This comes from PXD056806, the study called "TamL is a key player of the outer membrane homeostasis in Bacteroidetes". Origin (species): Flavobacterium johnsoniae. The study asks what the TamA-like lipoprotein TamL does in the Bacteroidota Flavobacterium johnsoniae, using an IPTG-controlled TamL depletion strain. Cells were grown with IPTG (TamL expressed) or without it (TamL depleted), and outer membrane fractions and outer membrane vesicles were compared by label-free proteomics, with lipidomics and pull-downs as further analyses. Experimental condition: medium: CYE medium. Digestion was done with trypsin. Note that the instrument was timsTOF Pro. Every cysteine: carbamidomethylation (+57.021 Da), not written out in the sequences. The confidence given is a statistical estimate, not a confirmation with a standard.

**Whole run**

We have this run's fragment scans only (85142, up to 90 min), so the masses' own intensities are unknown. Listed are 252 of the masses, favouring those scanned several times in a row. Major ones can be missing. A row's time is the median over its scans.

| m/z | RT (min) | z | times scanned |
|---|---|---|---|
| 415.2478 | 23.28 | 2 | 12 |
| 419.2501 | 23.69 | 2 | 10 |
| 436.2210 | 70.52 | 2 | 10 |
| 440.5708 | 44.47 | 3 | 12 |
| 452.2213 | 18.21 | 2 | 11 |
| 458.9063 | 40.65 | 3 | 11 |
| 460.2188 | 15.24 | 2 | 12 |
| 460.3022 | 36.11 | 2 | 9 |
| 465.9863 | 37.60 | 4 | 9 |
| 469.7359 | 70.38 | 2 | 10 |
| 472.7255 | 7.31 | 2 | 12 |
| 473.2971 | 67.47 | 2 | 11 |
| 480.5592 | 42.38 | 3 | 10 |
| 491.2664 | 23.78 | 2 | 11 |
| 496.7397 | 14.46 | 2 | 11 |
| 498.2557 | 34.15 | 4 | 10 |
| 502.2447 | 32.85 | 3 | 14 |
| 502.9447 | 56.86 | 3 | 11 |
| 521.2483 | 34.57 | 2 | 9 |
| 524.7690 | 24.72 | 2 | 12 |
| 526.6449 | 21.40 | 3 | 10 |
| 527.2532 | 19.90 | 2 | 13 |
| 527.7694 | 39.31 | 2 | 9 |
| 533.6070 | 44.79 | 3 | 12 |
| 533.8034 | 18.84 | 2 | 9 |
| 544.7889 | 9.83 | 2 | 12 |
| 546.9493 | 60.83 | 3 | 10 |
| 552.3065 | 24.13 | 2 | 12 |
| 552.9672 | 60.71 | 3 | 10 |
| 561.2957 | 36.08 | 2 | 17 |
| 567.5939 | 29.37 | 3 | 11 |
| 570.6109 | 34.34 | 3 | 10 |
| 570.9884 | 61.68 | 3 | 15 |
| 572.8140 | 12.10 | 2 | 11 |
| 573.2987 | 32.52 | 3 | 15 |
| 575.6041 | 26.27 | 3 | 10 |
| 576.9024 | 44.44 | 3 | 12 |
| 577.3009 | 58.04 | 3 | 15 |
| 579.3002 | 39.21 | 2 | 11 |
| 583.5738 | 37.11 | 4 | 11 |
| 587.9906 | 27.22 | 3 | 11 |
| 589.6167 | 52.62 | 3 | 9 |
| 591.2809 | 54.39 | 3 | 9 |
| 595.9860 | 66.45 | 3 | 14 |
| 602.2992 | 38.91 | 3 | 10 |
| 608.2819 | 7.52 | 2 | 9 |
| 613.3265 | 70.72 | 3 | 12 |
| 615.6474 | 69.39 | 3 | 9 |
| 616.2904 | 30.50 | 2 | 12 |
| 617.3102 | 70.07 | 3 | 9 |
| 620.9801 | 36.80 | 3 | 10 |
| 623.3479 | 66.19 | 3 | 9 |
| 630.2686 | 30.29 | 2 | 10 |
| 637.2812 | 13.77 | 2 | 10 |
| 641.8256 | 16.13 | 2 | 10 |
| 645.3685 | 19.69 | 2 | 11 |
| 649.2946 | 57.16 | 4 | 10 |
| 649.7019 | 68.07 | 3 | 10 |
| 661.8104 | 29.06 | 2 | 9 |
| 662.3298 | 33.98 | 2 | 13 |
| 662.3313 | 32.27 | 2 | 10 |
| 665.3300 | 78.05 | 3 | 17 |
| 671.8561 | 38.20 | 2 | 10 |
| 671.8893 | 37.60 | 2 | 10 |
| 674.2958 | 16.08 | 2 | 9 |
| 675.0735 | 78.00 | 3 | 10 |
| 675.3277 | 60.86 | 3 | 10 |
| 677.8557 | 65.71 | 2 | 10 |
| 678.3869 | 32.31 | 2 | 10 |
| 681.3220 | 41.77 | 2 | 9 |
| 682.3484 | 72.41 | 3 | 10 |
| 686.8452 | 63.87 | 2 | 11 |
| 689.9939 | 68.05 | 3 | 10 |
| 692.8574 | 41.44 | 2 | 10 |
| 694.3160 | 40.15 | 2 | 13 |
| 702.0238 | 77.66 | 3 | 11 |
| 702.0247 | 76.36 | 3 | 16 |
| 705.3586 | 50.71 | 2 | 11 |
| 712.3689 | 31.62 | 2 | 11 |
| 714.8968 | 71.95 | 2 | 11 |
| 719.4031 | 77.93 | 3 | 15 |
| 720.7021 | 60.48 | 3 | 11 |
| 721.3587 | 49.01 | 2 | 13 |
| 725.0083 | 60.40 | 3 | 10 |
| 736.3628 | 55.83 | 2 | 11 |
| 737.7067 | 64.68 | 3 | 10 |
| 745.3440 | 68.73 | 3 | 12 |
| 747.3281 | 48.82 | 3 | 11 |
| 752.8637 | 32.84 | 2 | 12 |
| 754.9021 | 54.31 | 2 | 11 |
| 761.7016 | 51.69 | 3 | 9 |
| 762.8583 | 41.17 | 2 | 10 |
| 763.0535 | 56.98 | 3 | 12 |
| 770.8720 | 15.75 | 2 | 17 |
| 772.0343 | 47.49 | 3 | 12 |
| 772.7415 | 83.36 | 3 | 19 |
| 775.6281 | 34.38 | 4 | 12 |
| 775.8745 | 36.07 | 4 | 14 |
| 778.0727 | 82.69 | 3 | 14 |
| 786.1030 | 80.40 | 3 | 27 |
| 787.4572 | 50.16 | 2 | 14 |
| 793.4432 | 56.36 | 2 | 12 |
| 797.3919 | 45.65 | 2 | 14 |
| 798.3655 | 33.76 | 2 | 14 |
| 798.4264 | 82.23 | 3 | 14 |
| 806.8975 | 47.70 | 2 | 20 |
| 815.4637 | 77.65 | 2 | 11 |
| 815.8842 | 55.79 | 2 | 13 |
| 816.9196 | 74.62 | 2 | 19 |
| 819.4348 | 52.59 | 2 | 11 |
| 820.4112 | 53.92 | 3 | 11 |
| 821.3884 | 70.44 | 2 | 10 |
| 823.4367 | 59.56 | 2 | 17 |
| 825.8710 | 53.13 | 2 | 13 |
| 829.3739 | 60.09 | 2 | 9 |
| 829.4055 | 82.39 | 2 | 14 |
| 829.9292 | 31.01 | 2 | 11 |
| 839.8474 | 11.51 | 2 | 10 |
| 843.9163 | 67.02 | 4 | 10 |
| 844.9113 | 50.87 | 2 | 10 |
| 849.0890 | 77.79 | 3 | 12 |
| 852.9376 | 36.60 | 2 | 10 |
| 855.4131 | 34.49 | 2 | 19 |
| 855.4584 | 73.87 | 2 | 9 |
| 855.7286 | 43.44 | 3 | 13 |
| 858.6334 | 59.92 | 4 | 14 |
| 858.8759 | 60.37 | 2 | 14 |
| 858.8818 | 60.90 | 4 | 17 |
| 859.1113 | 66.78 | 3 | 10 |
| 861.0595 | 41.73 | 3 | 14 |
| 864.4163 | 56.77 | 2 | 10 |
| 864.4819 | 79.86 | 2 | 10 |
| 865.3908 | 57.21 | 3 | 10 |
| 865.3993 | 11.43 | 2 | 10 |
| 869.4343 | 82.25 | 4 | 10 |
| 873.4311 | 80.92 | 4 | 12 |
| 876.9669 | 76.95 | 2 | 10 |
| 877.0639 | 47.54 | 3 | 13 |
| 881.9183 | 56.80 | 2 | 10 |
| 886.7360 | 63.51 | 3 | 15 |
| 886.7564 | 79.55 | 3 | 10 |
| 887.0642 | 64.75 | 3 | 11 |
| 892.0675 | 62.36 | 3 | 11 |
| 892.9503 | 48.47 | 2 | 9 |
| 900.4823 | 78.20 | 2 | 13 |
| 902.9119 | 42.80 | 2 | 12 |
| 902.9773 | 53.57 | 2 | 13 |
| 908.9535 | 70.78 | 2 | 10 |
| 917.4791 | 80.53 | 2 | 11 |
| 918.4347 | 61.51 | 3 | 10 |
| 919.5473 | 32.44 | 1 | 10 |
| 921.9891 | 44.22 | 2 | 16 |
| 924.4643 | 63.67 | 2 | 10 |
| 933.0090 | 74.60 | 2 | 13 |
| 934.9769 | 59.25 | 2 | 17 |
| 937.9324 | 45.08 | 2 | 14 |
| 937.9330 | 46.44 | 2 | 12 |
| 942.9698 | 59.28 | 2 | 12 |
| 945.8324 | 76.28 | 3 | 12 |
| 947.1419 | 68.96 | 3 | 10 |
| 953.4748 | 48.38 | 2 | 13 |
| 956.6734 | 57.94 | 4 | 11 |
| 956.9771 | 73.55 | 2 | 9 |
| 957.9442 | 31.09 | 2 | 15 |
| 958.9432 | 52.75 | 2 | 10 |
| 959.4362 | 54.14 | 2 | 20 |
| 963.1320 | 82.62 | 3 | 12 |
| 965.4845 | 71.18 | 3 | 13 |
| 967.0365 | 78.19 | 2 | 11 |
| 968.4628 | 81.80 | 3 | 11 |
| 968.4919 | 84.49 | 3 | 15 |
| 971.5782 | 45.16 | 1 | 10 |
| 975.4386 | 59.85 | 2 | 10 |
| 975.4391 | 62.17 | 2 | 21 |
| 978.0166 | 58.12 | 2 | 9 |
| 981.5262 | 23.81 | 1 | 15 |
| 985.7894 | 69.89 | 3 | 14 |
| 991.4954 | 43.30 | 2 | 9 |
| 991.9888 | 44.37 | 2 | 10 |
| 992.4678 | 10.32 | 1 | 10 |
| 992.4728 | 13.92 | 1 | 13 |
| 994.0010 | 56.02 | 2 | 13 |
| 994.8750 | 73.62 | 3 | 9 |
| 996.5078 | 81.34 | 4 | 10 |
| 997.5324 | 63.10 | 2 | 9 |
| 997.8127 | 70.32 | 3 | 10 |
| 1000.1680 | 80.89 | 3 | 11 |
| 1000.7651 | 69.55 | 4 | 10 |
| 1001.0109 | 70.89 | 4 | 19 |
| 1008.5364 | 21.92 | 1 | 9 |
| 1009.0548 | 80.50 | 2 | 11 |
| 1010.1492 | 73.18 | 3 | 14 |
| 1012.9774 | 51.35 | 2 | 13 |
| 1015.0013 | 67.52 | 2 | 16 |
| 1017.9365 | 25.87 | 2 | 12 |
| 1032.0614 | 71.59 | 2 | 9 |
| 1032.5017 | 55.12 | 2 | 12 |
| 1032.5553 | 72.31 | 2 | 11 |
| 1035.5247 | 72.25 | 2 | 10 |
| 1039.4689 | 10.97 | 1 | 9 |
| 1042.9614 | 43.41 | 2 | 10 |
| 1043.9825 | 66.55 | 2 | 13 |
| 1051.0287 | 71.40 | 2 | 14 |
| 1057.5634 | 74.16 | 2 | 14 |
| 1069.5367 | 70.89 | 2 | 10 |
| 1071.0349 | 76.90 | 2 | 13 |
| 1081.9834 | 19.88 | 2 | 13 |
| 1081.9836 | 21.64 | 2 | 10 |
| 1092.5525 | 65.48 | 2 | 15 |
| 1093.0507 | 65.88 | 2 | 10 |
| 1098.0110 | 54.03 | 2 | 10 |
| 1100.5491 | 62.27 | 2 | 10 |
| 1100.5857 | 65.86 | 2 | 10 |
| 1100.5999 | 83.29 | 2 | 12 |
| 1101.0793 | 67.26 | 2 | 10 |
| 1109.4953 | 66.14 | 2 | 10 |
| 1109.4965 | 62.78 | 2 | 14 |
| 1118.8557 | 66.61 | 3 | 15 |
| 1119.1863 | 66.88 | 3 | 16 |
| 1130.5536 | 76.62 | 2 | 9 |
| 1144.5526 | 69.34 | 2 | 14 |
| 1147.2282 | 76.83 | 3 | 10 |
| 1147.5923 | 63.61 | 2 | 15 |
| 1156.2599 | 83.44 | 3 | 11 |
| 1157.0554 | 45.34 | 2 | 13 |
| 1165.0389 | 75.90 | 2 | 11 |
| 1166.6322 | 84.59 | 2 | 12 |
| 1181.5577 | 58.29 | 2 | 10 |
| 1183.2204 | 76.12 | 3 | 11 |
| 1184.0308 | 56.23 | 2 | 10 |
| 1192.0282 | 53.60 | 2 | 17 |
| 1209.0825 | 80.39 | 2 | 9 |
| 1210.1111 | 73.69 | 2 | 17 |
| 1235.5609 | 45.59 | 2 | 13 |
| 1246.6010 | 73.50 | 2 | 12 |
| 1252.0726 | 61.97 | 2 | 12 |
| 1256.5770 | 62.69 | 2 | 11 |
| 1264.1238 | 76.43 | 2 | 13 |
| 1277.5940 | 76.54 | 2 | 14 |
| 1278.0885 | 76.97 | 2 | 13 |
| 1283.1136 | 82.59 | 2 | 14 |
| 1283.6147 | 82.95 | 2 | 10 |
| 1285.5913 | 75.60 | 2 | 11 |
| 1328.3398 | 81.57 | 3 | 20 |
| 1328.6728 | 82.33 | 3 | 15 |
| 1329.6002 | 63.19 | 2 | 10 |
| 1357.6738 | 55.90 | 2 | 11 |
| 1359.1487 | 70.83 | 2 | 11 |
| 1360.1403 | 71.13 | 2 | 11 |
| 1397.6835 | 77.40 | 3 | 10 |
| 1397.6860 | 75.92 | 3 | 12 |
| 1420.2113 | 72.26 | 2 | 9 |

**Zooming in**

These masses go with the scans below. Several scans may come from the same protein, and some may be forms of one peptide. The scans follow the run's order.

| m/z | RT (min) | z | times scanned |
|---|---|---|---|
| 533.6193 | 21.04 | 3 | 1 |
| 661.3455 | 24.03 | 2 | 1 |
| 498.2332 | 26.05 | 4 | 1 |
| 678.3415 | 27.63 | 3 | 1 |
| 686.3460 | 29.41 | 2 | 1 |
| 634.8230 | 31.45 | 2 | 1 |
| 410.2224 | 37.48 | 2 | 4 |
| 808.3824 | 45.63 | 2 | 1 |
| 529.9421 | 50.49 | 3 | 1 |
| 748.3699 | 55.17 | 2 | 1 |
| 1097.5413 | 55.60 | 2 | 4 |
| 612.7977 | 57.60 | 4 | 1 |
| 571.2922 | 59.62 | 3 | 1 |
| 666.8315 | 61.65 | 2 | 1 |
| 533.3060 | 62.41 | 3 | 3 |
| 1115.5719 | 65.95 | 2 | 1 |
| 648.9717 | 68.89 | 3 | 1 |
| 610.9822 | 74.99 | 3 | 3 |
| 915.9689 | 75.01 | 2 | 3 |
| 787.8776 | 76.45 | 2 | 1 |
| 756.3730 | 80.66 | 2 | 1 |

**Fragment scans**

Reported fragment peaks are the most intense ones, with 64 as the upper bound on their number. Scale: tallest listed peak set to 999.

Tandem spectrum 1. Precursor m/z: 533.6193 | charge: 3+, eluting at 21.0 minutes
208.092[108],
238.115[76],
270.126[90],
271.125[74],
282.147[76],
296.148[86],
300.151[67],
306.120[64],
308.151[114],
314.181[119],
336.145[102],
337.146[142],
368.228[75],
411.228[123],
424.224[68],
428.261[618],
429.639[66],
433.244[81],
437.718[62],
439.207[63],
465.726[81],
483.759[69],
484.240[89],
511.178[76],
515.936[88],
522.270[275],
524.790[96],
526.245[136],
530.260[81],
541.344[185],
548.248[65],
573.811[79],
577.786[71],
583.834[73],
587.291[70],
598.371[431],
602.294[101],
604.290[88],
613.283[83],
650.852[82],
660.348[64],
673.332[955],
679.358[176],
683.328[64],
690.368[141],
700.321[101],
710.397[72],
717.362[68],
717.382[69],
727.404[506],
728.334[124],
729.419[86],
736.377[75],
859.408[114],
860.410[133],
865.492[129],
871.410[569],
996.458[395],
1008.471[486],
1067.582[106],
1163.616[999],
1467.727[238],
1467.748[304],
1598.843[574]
Identified fragments: 428.26 -> y4+ | 541.34 -> y5+ +L | 598.37 -> y6+ +G | 727.40 -> y7+ +E | 1163.62 -> y11+ | 650.85 -> y12++ +H | 679.36 -> y13++ +G | 314.18 -> y3-NH3+ | 411.23 -> y4-NH3+ | 710.40 -> y7-NH3+ | 424.22 -> y8-NH3++ | 524.79 -> y10-H2O++ | 1467.75 -> y14-H2O+ | 282.15 -> b3-NH3+ | 717.36 -> b7-H2O+ | 577.79 -> b11-NH3++ | 1598.84 -> p+
Matches:
- LQGHPTTHEGLPGVR 0.99
Protein: Transketolase (SAMN05444388_10326, A0A1M7E1N8)

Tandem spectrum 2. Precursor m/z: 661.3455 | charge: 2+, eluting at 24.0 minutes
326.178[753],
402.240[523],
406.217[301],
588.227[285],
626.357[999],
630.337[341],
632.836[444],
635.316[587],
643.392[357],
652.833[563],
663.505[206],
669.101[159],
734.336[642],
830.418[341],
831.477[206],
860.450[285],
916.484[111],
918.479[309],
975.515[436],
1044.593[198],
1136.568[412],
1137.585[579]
Identified fragments: 402.24 -> y3+ +LNR | 643.39 -> y5+ +QL | 916.48 -> y8+ +GES | 1136.57 -> y10+ +GY | 632.84 -> y11++ +K | 406.22 -> b4+ | 626.36 -> y5-NH3+ | 652.83 -> p-NH3++
Matches:
- GKGYGESQLLNR 0.90
Protein: OmpA/MotB domain protein (Fjoh_3950, A5FCV5)

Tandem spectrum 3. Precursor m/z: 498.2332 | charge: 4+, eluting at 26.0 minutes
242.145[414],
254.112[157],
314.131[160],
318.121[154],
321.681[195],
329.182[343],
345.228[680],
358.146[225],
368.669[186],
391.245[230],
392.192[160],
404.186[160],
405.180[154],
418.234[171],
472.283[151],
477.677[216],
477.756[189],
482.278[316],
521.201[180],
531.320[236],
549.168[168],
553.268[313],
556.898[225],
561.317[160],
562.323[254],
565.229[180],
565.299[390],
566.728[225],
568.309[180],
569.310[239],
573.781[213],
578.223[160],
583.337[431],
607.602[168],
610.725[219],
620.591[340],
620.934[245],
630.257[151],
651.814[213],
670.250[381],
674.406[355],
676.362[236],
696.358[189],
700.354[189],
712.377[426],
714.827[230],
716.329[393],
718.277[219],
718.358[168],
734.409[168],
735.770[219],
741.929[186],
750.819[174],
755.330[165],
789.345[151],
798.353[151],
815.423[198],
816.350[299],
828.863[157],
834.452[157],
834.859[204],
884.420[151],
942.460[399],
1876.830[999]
Identified fragments: 345.23 -> y3+ +IGR | 482.28 -> y4+ +H | 583.34 -> y5+ +T | 712.38 -> y6+ +E | 942.46 -> y8+ +ET | 553.27 -> y9++ +Y | 714.83 -> y12++ +EHG | 828.86 -> y14++ +NN | 1876.83 -> y16+ +GY | 521.20 -> internal-YNNE
Matches:
- LGYNNEHGYETETHIGR 0.99
Protein: Multicopper oxidase, type 3 (Fjoh_0192, A5FNJ2)

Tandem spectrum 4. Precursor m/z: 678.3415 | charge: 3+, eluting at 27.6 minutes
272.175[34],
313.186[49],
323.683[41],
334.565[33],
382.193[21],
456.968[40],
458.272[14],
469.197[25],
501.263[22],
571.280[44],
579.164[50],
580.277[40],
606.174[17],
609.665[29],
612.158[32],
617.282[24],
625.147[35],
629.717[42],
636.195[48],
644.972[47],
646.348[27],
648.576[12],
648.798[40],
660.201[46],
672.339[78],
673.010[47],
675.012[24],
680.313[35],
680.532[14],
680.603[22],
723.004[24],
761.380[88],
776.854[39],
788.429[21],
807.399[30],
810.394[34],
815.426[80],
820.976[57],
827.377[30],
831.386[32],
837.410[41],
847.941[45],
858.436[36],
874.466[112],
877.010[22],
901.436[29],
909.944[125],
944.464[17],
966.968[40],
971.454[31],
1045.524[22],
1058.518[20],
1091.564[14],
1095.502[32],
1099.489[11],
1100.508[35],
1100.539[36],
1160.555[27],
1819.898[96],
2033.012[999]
Identified fragments: 646.35 -> y5+ | 323.68 -> y5++ | 761.38 -> y6+ +D | 874.47 -> y7+ +L | 909.94 -> y15++ | 815.43 -> b7+ | 944.46 -> b8+ +E | 1045.52 -> b9+ +T | 580.28 -> b10++ +N | 501.26 -> y4-NH3+ | 901.44 -> y15-NH3++ | 571.28 -> b10-H2O++ | 672.34 -> p-H2O+++ | 2033.01 -> p+
Matches:
- TISDRLEETNLDQKNEK 0.90
Protein: histidine kinase (SAMN05444388_108115, A0A1M5RET5)

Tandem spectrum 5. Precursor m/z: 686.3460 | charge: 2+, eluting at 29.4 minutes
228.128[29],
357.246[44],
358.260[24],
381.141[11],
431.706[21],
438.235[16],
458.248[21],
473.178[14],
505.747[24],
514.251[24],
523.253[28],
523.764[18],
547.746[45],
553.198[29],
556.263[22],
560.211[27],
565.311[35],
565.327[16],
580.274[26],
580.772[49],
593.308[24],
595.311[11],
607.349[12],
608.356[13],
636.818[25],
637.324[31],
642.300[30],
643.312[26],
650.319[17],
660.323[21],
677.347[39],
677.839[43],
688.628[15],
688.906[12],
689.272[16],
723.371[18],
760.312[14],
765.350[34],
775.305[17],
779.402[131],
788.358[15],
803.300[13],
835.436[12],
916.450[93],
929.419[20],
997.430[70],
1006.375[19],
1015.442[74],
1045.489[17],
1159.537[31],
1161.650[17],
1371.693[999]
Identified fragments: 357.25 -> y3+ +PLK | 607.35 -> y5+ +YS | 779.40 -> y7+ +GD | 916.45 -> y8+ +H | 1045.49 -> y9+ +E | 523.25 -> y9++ | 1159.54 -> y10+ +N | 580.27 -> y10++ | 636.82 -> y11++ +L | 593.31 -> b5+ | 650.32 -> b6+ +G | 765.35 -> b7+ +D | 1015.44 -> b9+ +YS | 514.25 -> y9-H2O++ | 438.24 -> b4-H2O+ | 997.43 -> b9-H2O+ | 547.75 -> b10-H2O++ | 565.31 -> a5+ | 677.35 -> p-H2O++ | 677.84 -> p-NH3++ | 1371.69 -> p+ | 473.18 -> internal-HGDY | 637.32 -> y11++ 13C
Matches:
- VLNEHGDYSPLK 0.99
Protein: Multicopper oxidase, type 3 (Fjoh_0192, A5FNJ2)

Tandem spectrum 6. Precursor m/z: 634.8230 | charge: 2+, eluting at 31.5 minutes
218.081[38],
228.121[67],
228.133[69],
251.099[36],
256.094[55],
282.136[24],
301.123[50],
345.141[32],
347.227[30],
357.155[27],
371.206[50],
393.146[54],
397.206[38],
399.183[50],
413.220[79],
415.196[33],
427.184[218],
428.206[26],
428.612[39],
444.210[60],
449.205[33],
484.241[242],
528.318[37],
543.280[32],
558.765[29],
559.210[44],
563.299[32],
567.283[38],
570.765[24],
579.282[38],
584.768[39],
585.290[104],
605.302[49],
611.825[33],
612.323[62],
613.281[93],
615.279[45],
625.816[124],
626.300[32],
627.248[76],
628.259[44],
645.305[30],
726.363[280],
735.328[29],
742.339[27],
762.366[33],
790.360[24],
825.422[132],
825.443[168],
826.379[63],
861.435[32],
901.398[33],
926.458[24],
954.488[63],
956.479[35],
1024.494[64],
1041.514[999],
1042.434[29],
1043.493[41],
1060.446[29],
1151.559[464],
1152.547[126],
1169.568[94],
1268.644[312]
Identified fragments: 397.21 -> y3+ +YSK | 484.24 -> y4+ +S | 613.28 -> y5+ +E | 726.36 -> y6+ +L | 825.44 -> y7+ +V | 413.22 -> y7++ | 954.49 -> y8+ +E | 1041.51 -> y9+ +S | 1169.57 -> y10+ +Q | 585.29 -> y10++ | 228.13 -> b2+ +VQ | 444.21 -> b4+ +SE | 543.28 -> b5+ +V | 1024.49 -> y9-NH3+ | 1151.56 -> y10-H2O+ | 1152.55 -> y10-NH3+ | 427.18 -> b4-NH3+ | 625.82 -> p-H2O++ | 626.30 -> p-NH3++ | 1268.64 -> p+ | 345.14 -> internal-QSE
Matches:
- VQSEVLESYSK 0.99
Protein: 16S rRNA (Cytosine967-C5)-methyltransferase (SAMN05444388_102336, A0A1M5J1I5)

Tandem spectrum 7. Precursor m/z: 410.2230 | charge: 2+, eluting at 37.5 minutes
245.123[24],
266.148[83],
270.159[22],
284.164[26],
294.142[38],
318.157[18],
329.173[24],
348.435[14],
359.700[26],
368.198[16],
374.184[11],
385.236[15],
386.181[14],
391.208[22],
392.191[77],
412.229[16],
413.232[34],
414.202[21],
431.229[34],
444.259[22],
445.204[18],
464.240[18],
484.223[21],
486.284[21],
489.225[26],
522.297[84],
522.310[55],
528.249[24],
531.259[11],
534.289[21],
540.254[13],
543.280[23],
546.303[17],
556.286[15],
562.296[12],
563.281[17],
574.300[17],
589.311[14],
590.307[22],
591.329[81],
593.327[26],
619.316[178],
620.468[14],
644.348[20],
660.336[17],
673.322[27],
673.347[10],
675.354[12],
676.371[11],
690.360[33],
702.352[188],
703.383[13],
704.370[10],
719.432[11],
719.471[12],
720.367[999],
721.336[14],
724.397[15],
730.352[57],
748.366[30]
Identified fragments: no ion series assigned
Matches: unassigned

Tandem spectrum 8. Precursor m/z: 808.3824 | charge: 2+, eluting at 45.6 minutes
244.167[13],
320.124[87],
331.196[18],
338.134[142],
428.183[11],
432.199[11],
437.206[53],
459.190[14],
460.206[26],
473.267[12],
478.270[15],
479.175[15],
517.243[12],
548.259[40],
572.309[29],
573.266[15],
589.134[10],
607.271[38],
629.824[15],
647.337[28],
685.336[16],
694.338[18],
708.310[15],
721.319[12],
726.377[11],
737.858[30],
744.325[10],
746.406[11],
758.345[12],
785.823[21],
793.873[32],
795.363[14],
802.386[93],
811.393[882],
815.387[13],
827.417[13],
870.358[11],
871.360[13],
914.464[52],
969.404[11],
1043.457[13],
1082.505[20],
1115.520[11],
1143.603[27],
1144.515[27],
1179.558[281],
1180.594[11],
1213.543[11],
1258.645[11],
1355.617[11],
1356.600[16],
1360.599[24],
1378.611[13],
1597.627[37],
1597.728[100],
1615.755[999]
Identified fragments: no ion series assigned
Matches: not identified

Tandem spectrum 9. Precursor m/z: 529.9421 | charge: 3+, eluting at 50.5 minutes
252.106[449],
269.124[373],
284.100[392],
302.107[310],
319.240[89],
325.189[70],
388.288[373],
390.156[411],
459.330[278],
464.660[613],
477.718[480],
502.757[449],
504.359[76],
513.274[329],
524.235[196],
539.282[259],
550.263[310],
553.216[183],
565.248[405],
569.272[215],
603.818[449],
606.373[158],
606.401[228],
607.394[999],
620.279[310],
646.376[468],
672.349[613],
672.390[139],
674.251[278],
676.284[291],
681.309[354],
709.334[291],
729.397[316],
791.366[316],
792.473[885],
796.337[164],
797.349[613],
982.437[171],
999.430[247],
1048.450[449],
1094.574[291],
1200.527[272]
Identified fragments: 388.29 -> y3+ +IKK | 459.33 -> y4+ +A | 606.40 -> y5+ +F | 792.47 -> y6+ +W | 603.82 -> y10++ | 672.35 -> y11++ +H | 681.31 -> b6+ | 796.34 -> b7+ +D | 982.44 -> b8+ +W | 565.25 -> b9++ +F | 1200.53 -> b10+ +A | 502.76 -> y8-NH3++ | 390.16 -> b7-NH3++
Matches:
- MLHNANDWFAIKK 0.99
Protein: Multicopper oxidase, type 3 (Fjoh_0192, A5FNJ2)

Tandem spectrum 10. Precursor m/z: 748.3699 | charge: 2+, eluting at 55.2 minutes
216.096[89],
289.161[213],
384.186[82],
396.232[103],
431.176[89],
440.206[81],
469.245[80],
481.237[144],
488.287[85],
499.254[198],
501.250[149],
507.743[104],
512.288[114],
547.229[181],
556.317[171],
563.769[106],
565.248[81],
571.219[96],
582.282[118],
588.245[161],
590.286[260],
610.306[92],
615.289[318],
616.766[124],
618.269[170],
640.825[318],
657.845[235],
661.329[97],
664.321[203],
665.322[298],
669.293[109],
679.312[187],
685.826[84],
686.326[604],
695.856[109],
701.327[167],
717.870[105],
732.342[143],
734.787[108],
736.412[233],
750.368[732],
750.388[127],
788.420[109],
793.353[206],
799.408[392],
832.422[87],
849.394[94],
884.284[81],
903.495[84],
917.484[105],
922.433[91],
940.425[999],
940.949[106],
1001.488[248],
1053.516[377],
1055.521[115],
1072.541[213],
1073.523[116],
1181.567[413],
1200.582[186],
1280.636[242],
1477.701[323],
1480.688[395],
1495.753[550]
Identified fragments: 565.25 -> y5+ | 664.32 -> y6+ +V | 793.35 -> y7+ +E | 940.43 -> y8+ +F | 1053.52 -> y9+ +L | 1181.57 -> y10+ +Q | 1280.64 -> y11+ +V | 640.83 -> y11++ | 216.10 -> b2+ +SQ | 556.32 -> b5+ +VQL | 832.42 -> b7+ +FE | 547.23 -> y5-H2O+ | 922.43 -> y8-H2O+ | 582.28 -> y10-H2O++ | 695.86 -> y12-H2O++ | 431.18 -> internal-VESD | 488.29 -> internal-VQLF
Matches:
- SQVQLFEVESDSK 0.99
Protein: Glyoxalase (SAMN05444388_110141, A0A1M5SUF9)

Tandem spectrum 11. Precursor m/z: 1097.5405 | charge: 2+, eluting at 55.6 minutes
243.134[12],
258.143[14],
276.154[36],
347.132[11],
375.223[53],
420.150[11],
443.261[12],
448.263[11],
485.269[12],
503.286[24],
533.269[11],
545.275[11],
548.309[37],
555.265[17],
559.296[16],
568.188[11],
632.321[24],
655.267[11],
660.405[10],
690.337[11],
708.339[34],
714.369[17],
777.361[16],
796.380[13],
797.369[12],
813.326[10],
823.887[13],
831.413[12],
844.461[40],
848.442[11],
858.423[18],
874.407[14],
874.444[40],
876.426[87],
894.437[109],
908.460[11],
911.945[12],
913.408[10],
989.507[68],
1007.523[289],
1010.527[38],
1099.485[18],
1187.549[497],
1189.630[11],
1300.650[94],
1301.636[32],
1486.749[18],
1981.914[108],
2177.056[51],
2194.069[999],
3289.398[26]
Identified fragments: 276.15 -> y2+ +EK | 375.22 -> y3+ +V | 503.29 -> y4+ +Q | 632.32 -> y5+ +E | 874.44 -> y7+ +NQ | 1187.55 -> y10+ +PSE | 1300.65 -> y11+ +L | 1486.75 -> y13+ +SV | 823.89 -> y14++ +C | 874.41 -> y15++ +T | 1981.91 -> y17+ +YA | 548.31 -> b5+ | 708.34 -> b6+ +C | 894.44 -> b8+ +SV | 1007.52 -> b9+ +L | 258.14 -> y2-H2O+ | 485.27 -> y4-H2O+ | 690.34 -> b6-H2O+ | 777.36 -> b7-H2O+ | 876.43 -> b8-H2O+ | 989.51 -> b9-H2O+ | 2194.07 -> p+
Matches:
- LVYATCSVLPSENQEQVEK 0.99
Protein: 16S rRNA (Cytosine967-C5)-methyltransferase (SAMN05444388_102336, A0A1M5J1I5)

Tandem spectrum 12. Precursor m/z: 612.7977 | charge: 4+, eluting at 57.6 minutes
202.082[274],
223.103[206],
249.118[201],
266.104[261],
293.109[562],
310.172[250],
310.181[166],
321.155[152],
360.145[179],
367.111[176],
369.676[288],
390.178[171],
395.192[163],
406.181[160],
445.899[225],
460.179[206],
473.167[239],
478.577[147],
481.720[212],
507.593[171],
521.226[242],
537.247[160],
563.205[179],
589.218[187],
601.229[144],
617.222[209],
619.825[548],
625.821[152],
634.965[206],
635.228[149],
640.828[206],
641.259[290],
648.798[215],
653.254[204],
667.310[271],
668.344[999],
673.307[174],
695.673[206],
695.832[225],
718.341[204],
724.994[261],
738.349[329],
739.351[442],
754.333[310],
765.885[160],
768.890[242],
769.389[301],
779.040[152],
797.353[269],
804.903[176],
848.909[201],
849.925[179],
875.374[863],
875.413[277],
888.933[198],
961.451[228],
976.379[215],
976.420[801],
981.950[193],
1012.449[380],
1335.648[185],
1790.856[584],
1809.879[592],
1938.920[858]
Identified fragments: 310.17 -> y2+ +YK | 321.16 -> y5++ +EMA | 738.35 -> y6+ +P | 369.68 -> y6++ | 875.41 -> y7+ +H | 1012.45 -> y8+ +H | 619.83 -> y10++ +LI | 668.34 -> y11++ +P | 445.90 -> y11+++ | 768.89 -> y13++ +SN | 779.04 -> y20+++ | 754.33 -> b6+ | 1790.86 -> b16-NH3+ | 769.39 -> y13++ 13C
Matches:
- IFSYENSASNPLIHHPEMAYK 0.99
Protein: Multicopper oxidase, type 3 (Fjoh_0192, A5FNJ2)

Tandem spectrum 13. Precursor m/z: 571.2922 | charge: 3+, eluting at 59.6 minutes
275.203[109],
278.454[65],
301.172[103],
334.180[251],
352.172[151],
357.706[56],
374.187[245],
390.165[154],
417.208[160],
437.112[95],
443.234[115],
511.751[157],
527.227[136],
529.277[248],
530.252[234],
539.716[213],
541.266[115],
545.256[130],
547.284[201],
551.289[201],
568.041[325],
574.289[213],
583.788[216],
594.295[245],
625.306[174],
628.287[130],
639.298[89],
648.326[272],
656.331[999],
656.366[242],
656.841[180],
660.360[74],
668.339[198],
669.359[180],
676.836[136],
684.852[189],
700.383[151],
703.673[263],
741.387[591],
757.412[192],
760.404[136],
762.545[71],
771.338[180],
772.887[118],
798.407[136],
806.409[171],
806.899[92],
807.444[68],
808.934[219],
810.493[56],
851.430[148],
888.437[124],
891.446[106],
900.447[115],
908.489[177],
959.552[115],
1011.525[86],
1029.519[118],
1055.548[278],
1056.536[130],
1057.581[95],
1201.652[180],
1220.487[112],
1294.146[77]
Identified fragments: 547.28 -> y4+ | 660.36 -> y5+ +I | 807.44 -> y6+ +F | 908.49 -> y7+ +T | 1055.55 -> y8+ +F | 656.33 -> y10++ +QQ | 684.85 -> y11++ +G | 741.39 -> y12++ +I | 529.28 -> y4-H2O+ | 530.25 -> y4-NH3+ | 891.45 -> y7-NH3+ | 583.79 -> y9-NH3++ | 639.30 -> b6-H2O+
Matches:
- TEIGQQFTFIEDRK 0.99
Protein: 16S rRNA (Cytosine967-C5)-methyltransferase (SAMN05444388_102336, A0A1M5J1I5)

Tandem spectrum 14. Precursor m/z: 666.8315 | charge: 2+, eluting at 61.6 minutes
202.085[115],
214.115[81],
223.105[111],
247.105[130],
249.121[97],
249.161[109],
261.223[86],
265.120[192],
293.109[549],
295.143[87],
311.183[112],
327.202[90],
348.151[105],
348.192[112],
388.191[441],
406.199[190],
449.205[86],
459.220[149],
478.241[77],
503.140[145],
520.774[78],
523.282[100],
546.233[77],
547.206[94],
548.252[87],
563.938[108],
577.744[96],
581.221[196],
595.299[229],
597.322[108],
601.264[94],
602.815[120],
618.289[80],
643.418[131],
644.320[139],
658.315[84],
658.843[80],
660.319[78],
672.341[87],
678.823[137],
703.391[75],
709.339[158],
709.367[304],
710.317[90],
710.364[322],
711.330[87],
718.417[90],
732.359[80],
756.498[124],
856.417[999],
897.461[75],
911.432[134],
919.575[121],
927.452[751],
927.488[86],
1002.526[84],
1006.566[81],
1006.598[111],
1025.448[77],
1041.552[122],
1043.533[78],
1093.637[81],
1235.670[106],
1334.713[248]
Identified fragments: 595.30 -> y5+ | 709.34 -> y6+ +N | 856.42 -> y7+ +F | 927.45 -> y8+ +A | 520.77 -> y9++ +L | 293.11 -> b2+ +EY | 406.20 -> b3+ +L | 388.19 -> b3-H2O+ | 459.22 -> b4-H2O+ | 265.12 -> a2+ | 658.32 -> p-NH3++ | 348.19 -> internal-YLA
Matches:
- EYLAFNADVYK 0.99
Protein: Gliding motility protein (gldA, O30489)

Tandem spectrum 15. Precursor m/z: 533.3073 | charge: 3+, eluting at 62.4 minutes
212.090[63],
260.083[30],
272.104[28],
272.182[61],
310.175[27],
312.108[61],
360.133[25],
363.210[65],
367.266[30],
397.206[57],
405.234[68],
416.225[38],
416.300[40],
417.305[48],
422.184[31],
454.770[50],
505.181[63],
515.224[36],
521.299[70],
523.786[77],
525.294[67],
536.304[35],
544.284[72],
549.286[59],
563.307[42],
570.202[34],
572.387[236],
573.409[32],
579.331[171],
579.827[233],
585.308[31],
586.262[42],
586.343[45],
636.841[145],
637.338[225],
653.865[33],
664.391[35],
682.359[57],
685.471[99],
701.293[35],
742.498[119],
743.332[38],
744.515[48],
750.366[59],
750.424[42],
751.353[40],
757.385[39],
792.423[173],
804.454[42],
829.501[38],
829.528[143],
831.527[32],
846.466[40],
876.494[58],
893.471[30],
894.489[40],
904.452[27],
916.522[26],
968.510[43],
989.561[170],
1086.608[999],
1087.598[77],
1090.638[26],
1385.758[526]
Identified fragments: 416.30 -> y3+ +LKR | 572.39 -> y5+ +GV | 685.47 -> y6+ +L | 742.50 -> y7+ +G | 829.53 -> y8+ +S | 989.56 -> y9+ +C | 1086.61 -> y10+ +P | 579.33 -> y11++ +A | 636.84 -> y12++ +D | 1385.76 -> y13+ +I | 397.21 -> internal-IDAP | 637.34 -> y12++ 13C
Matches:
- VLIDAPCSGLGVLKR 0.99
Protein: 16S rRNA (Cytosine967-C5)-methyltransferase (SAMN05444388_102336, A0A1M5J1I5)

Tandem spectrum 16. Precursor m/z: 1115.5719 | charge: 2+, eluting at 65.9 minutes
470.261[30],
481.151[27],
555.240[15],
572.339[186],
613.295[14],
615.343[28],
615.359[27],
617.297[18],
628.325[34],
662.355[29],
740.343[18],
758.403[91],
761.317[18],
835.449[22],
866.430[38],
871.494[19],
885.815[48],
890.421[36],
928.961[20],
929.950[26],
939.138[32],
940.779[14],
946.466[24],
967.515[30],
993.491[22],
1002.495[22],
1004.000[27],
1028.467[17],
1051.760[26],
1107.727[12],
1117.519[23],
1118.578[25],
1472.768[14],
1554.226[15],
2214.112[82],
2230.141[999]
Identified fragments: 572.34 -> y5+ | 758.40 -> y7+ +GE | 871.49 -> y8+ +I | 1002.50 -> y18++ | 470.26 -> b4+ | 628.33 -> b6+ +GT | 890.42 -> b8+ +FD | 967.52 -> y9-H2O+ | 662.36 -> y12-NH3++ | 928.96 -> y17-H2O++ | 993.49 -> y18-H2O++ | 2230.14 -> p+
Matches:
- ILENGTFDQVQNIGEPINTK 0.90
Protein: OmpA/MotB domain protein (Fjoh_3950, A5FCV5)

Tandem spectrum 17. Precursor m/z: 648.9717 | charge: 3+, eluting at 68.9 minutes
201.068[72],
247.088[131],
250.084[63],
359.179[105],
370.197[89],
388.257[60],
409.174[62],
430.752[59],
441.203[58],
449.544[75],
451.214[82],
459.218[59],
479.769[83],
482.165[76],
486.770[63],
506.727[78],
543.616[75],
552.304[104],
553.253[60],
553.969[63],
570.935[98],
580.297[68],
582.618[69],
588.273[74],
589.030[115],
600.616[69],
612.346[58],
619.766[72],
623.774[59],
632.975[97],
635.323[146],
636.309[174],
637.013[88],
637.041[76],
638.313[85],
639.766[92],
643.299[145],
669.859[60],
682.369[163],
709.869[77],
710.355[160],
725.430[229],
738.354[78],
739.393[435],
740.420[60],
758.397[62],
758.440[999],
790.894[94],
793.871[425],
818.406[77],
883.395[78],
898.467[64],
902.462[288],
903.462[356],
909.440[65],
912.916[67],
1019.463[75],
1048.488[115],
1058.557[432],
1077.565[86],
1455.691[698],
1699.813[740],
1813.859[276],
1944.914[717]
Identified fragments: 388.26 -> y4+ | 682.37 -> y6+ +YM | 635.32 -> y11++ | 1455.69 -> y12+ +W | 793.87 -> y13++ +M | 1699.81 -> y14+ +L | 1813.86 -> y15+ +N | 359.18 -> b3+ +MNL | 623.77 -> b10-NH3++ | 643.30 -> p-NH3+++ | 1944.91 -> p+ | 459.22 -> internal-NTDK
Matches:
- MNLMWNTDKEYMAGLK 0.90
Protein: Multicopper oxidase, type 3 (Fjoh_0192, A5FNJ2)

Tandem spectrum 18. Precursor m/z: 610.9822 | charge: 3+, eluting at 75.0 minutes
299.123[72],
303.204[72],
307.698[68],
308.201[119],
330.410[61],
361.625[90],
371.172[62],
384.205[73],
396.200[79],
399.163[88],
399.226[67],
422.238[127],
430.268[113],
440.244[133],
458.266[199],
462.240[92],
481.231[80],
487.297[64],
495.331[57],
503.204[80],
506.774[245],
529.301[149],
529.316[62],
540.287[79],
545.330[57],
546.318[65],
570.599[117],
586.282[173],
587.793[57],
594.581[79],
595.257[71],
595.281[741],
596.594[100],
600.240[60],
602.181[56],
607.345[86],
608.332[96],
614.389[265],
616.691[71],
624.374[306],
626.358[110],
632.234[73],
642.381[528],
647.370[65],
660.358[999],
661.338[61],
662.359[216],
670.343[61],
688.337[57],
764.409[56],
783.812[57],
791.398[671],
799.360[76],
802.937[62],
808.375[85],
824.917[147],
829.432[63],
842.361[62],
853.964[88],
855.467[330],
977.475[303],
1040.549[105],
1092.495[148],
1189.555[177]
Identified fragments: 303.20 -> y3+ +GVK | 545.33 -> y5+ +EL | 660.36 -> y6+ +D | 791.40 -> y7+ +M | 396.20 -> y7++ | 977.48 -> y8+ +W | 1092.50 -> y9+ +D | 1189.56 -> y10+ +P | 595.28 -> y10++ | 529.30 -> b5+ | 642.38 -> b6+ +I | 1040.55 -> b9+ +PDW | 586.28 -> y10-H2O++ | 624.37 -> b6-H2O+ | 614.39 -> a6+ | 399.16 -> internal-PDW | 399.23 -> internal-ELGV
Matches:
- ALKESIPDWMDELGVK 0.99
Protein: 16S rRNA (Cytosine967-C5)-methyltransferase (SAMN05444388_102336, A0A1M5J1I5)

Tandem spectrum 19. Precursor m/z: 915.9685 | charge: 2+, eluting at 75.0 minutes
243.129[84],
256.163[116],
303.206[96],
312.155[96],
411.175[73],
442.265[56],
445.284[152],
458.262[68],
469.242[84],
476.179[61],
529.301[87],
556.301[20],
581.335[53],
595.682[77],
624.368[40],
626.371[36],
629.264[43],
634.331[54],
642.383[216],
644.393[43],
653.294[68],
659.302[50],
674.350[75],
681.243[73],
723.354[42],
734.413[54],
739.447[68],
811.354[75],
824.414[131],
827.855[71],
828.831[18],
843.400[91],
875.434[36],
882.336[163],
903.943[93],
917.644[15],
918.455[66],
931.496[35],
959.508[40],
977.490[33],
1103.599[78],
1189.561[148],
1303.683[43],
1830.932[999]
Same neutral mass as scan 18, in a different charge state and at about the same time. Recurring here: that scan's b5+, b6+, y3+, y8+ and y10+.
Identified fragments: 303.21 -> y3+ +GVK | 977.49 -> y8+ | 1189.56 -> y10+ +PD | 442.27 -> b4+ | 529.30 -> b5+ +S | 642.38 -> b6+ +I | 739.45 -> b7+ +P | 624.37 -> b6-H2O+ | 1830.93 -> p+
Matches:
- ALKESIPDWMDELGVK 0.90
Protein: 16S rRNA (Cytosine967-C5)-methyltransferase (SAMN05444388_102336, A0A1M5J1I5)

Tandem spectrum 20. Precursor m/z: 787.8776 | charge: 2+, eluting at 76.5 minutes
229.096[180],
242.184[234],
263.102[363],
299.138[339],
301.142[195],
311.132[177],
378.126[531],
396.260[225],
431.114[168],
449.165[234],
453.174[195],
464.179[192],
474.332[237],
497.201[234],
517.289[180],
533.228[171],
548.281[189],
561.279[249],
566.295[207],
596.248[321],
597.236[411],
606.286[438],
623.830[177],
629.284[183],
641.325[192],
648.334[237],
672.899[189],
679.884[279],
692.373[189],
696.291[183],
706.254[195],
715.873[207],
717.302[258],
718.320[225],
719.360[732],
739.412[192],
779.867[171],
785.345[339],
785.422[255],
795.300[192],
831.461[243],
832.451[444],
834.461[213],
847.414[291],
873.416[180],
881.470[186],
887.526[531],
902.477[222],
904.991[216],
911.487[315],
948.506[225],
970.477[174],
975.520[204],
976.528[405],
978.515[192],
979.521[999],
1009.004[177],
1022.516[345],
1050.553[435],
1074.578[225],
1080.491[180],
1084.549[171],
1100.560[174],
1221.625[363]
Identified fragments: 606.29 -> y5+ | 719.36 -> y6+ +I | 832.45 -> y7+ +I | 979.52 -> y8+ +F | 1050.55 -> y9+ +A | 263.10 -> b2+ +FD | 378.13 -> b3+ +D | 449.17 -> internal-DDFA
Matches:
- FDDFAFIIDSQTR 0.99
Protein: OmpA/MotB domain protein (Fjoh_3950, A5FCV5)

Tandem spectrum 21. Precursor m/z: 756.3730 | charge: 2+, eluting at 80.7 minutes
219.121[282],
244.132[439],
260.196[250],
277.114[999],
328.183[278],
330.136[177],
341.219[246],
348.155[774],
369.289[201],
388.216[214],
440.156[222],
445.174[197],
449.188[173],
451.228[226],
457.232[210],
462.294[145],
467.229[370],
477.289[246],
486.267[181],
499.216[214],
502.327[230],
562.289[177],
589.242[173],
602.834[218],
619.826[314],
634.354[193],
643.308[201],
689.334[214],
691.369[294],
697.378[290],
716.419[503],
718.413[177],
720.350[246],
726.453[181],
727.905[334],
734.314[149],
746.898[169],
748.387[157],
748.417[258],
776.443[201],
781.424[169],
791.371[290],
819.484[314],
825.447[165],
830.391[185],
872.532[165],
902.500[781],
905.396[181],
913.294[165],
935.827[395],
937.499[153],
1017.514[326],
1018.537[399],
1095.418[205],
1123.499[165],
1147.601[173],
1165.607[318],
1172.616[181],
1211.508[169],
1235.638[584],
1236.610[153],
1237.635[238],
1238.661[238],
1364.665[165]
Identified fragments: 260.20 -> y2+ +IK | 502.33 -> y4+ +LE | 716.42 -> y6+ +DV | 902.50 -> y7+ +W | 1017.51 -> y8+ +D | 1235.64 -> y10+ +AF | 1364.67 -> y11+ +E | 277.11 -> b2+ +FE | 348.16 -> b3+ +A | 1123.50 -> b9+ | 457.23 -> internal-DVLE
Matches:
- FEAFDWDVLEIK 0.99
Protein: Transketolase (SAMN05444388_10326, A0A1M7E1N8)

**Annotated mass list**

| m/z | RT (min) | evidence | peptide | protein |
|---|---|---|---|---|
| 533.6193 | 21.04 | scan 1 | LQGHPTTHEGLPGVR | Transketolase (A0A1M7E1N8) |
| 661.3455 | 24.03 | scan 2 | GKGYGESQLLNR | OmpA/MotB domain protein (A5FCV5) |
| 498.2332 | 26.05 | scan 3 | LGYNNEHGYETETHIGR | Multicopper oxidase, type 3 (A5FNJ2) |
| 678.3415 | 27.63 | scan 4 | TISDRLEETNLDQKNEK | histidine kinase (A0A1M5RET5) |
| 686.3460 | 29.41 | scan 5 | VLNEHGDYSPLK | Multicopper oxidase, type 3 (A5FNJ2) |
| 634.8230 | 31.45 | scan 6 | VQSEVLESYSK | 16S rRNA (Cytosine967-C5)-methyltransferase (A0A1M5J1I5) |
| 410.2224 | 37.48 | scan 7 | unassigned | - |
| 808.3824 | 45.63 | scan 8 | unassigned | - |
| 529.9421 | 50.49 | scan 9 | MLHNANDWFAIKK | Multicopper oxidase, type 3 (A5FNJ2) |
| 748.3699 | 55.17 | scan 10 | SQVQLFEVESDSK | Glyoxalase (A0A1M5SUF9) |
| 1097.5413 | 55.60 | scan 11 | LVYATCSVLPSENQEQVEK | 16S rRNA (Cytosine967-C5)-methyltransferase (A0A1M5J1I5) |
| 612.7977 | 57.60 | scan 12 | IFSYENSASNPLIHHPEMAYK | Multicopper oxidase, type 3 (A5FNJ2) |
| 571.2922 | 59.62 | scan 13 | TEIGQQFTFIEDRK | 16S rRNA (Cytosine967-C5)-methyltransferase (A0A1M5J1I5) |
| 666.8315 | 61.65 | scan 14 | EYLAFNADVYK | gldA |
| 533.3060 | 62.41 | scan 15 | VLIDAPCSGLGVLKR | 16S rRNA (Cytosine967-C5)-methyltransferase (A0A1M5J1I5) |
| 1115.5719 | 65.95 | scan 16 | ILENGTFDQVQNIGEPINTK | OmpA/MotB domain protein (A5FCV5) |
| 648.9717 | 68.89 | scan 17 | MNLMWNTDKEYMAGLK | Multicopper oxidase, type 3 (A5FNJ2) |
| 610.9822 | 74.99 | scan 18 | ALKESIPDWMDELGVK | 16S rRNA (Cytosine967-C5)-methyltransferase (A0A1M5J1I5) |
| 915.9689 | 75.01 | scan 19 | ALKESIPDWMDELGVK | 16S rRNA (Cytosine967-C5)-methyltransferase (A0A1M5J1I5) |
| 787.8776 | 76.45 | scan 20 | FDDFAFIIDSQTR | OmpA/MotB domain protein (A5FCV5) |
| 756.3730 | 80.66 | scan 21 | FEAFDWDVLEIK | Transketolase (A0A1M7E1N8) |

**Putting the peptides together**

- Scans 1 and 21: 2 peptides of Transketolase (SAMN05444388_10326, A0A1M7E1N8). These scans cover residues 101-115 and 201-212 of its 282 residues.
- Scans 2, 16 and 20: 3 peptides of OmpA/MotB domain protein (Fjoh_3950, A5FCV5). These scans cover residues 369-401 and 617-628 of its 653 residues.
- Scans 3, 5, 9, 12 and 17: 5 peptides of Multicopper oxidase, type 3 (Fjoh_0192, A5FNJ2). These scans cover residues 174-186, 492-503, 543-563, 604-620 and 704-719 of its 746 residues.
- Scans 6, 11, 13, 15, 18 and 19: 5 peptides of 16S rRNA (Cytosine967-C5)-methyltransferase (SAMN05444388_102336, A0A1M5J1I5). These scans cover residues 117-132, 298-312, 331-341, 349-367 and 371-384 of its 404 residues.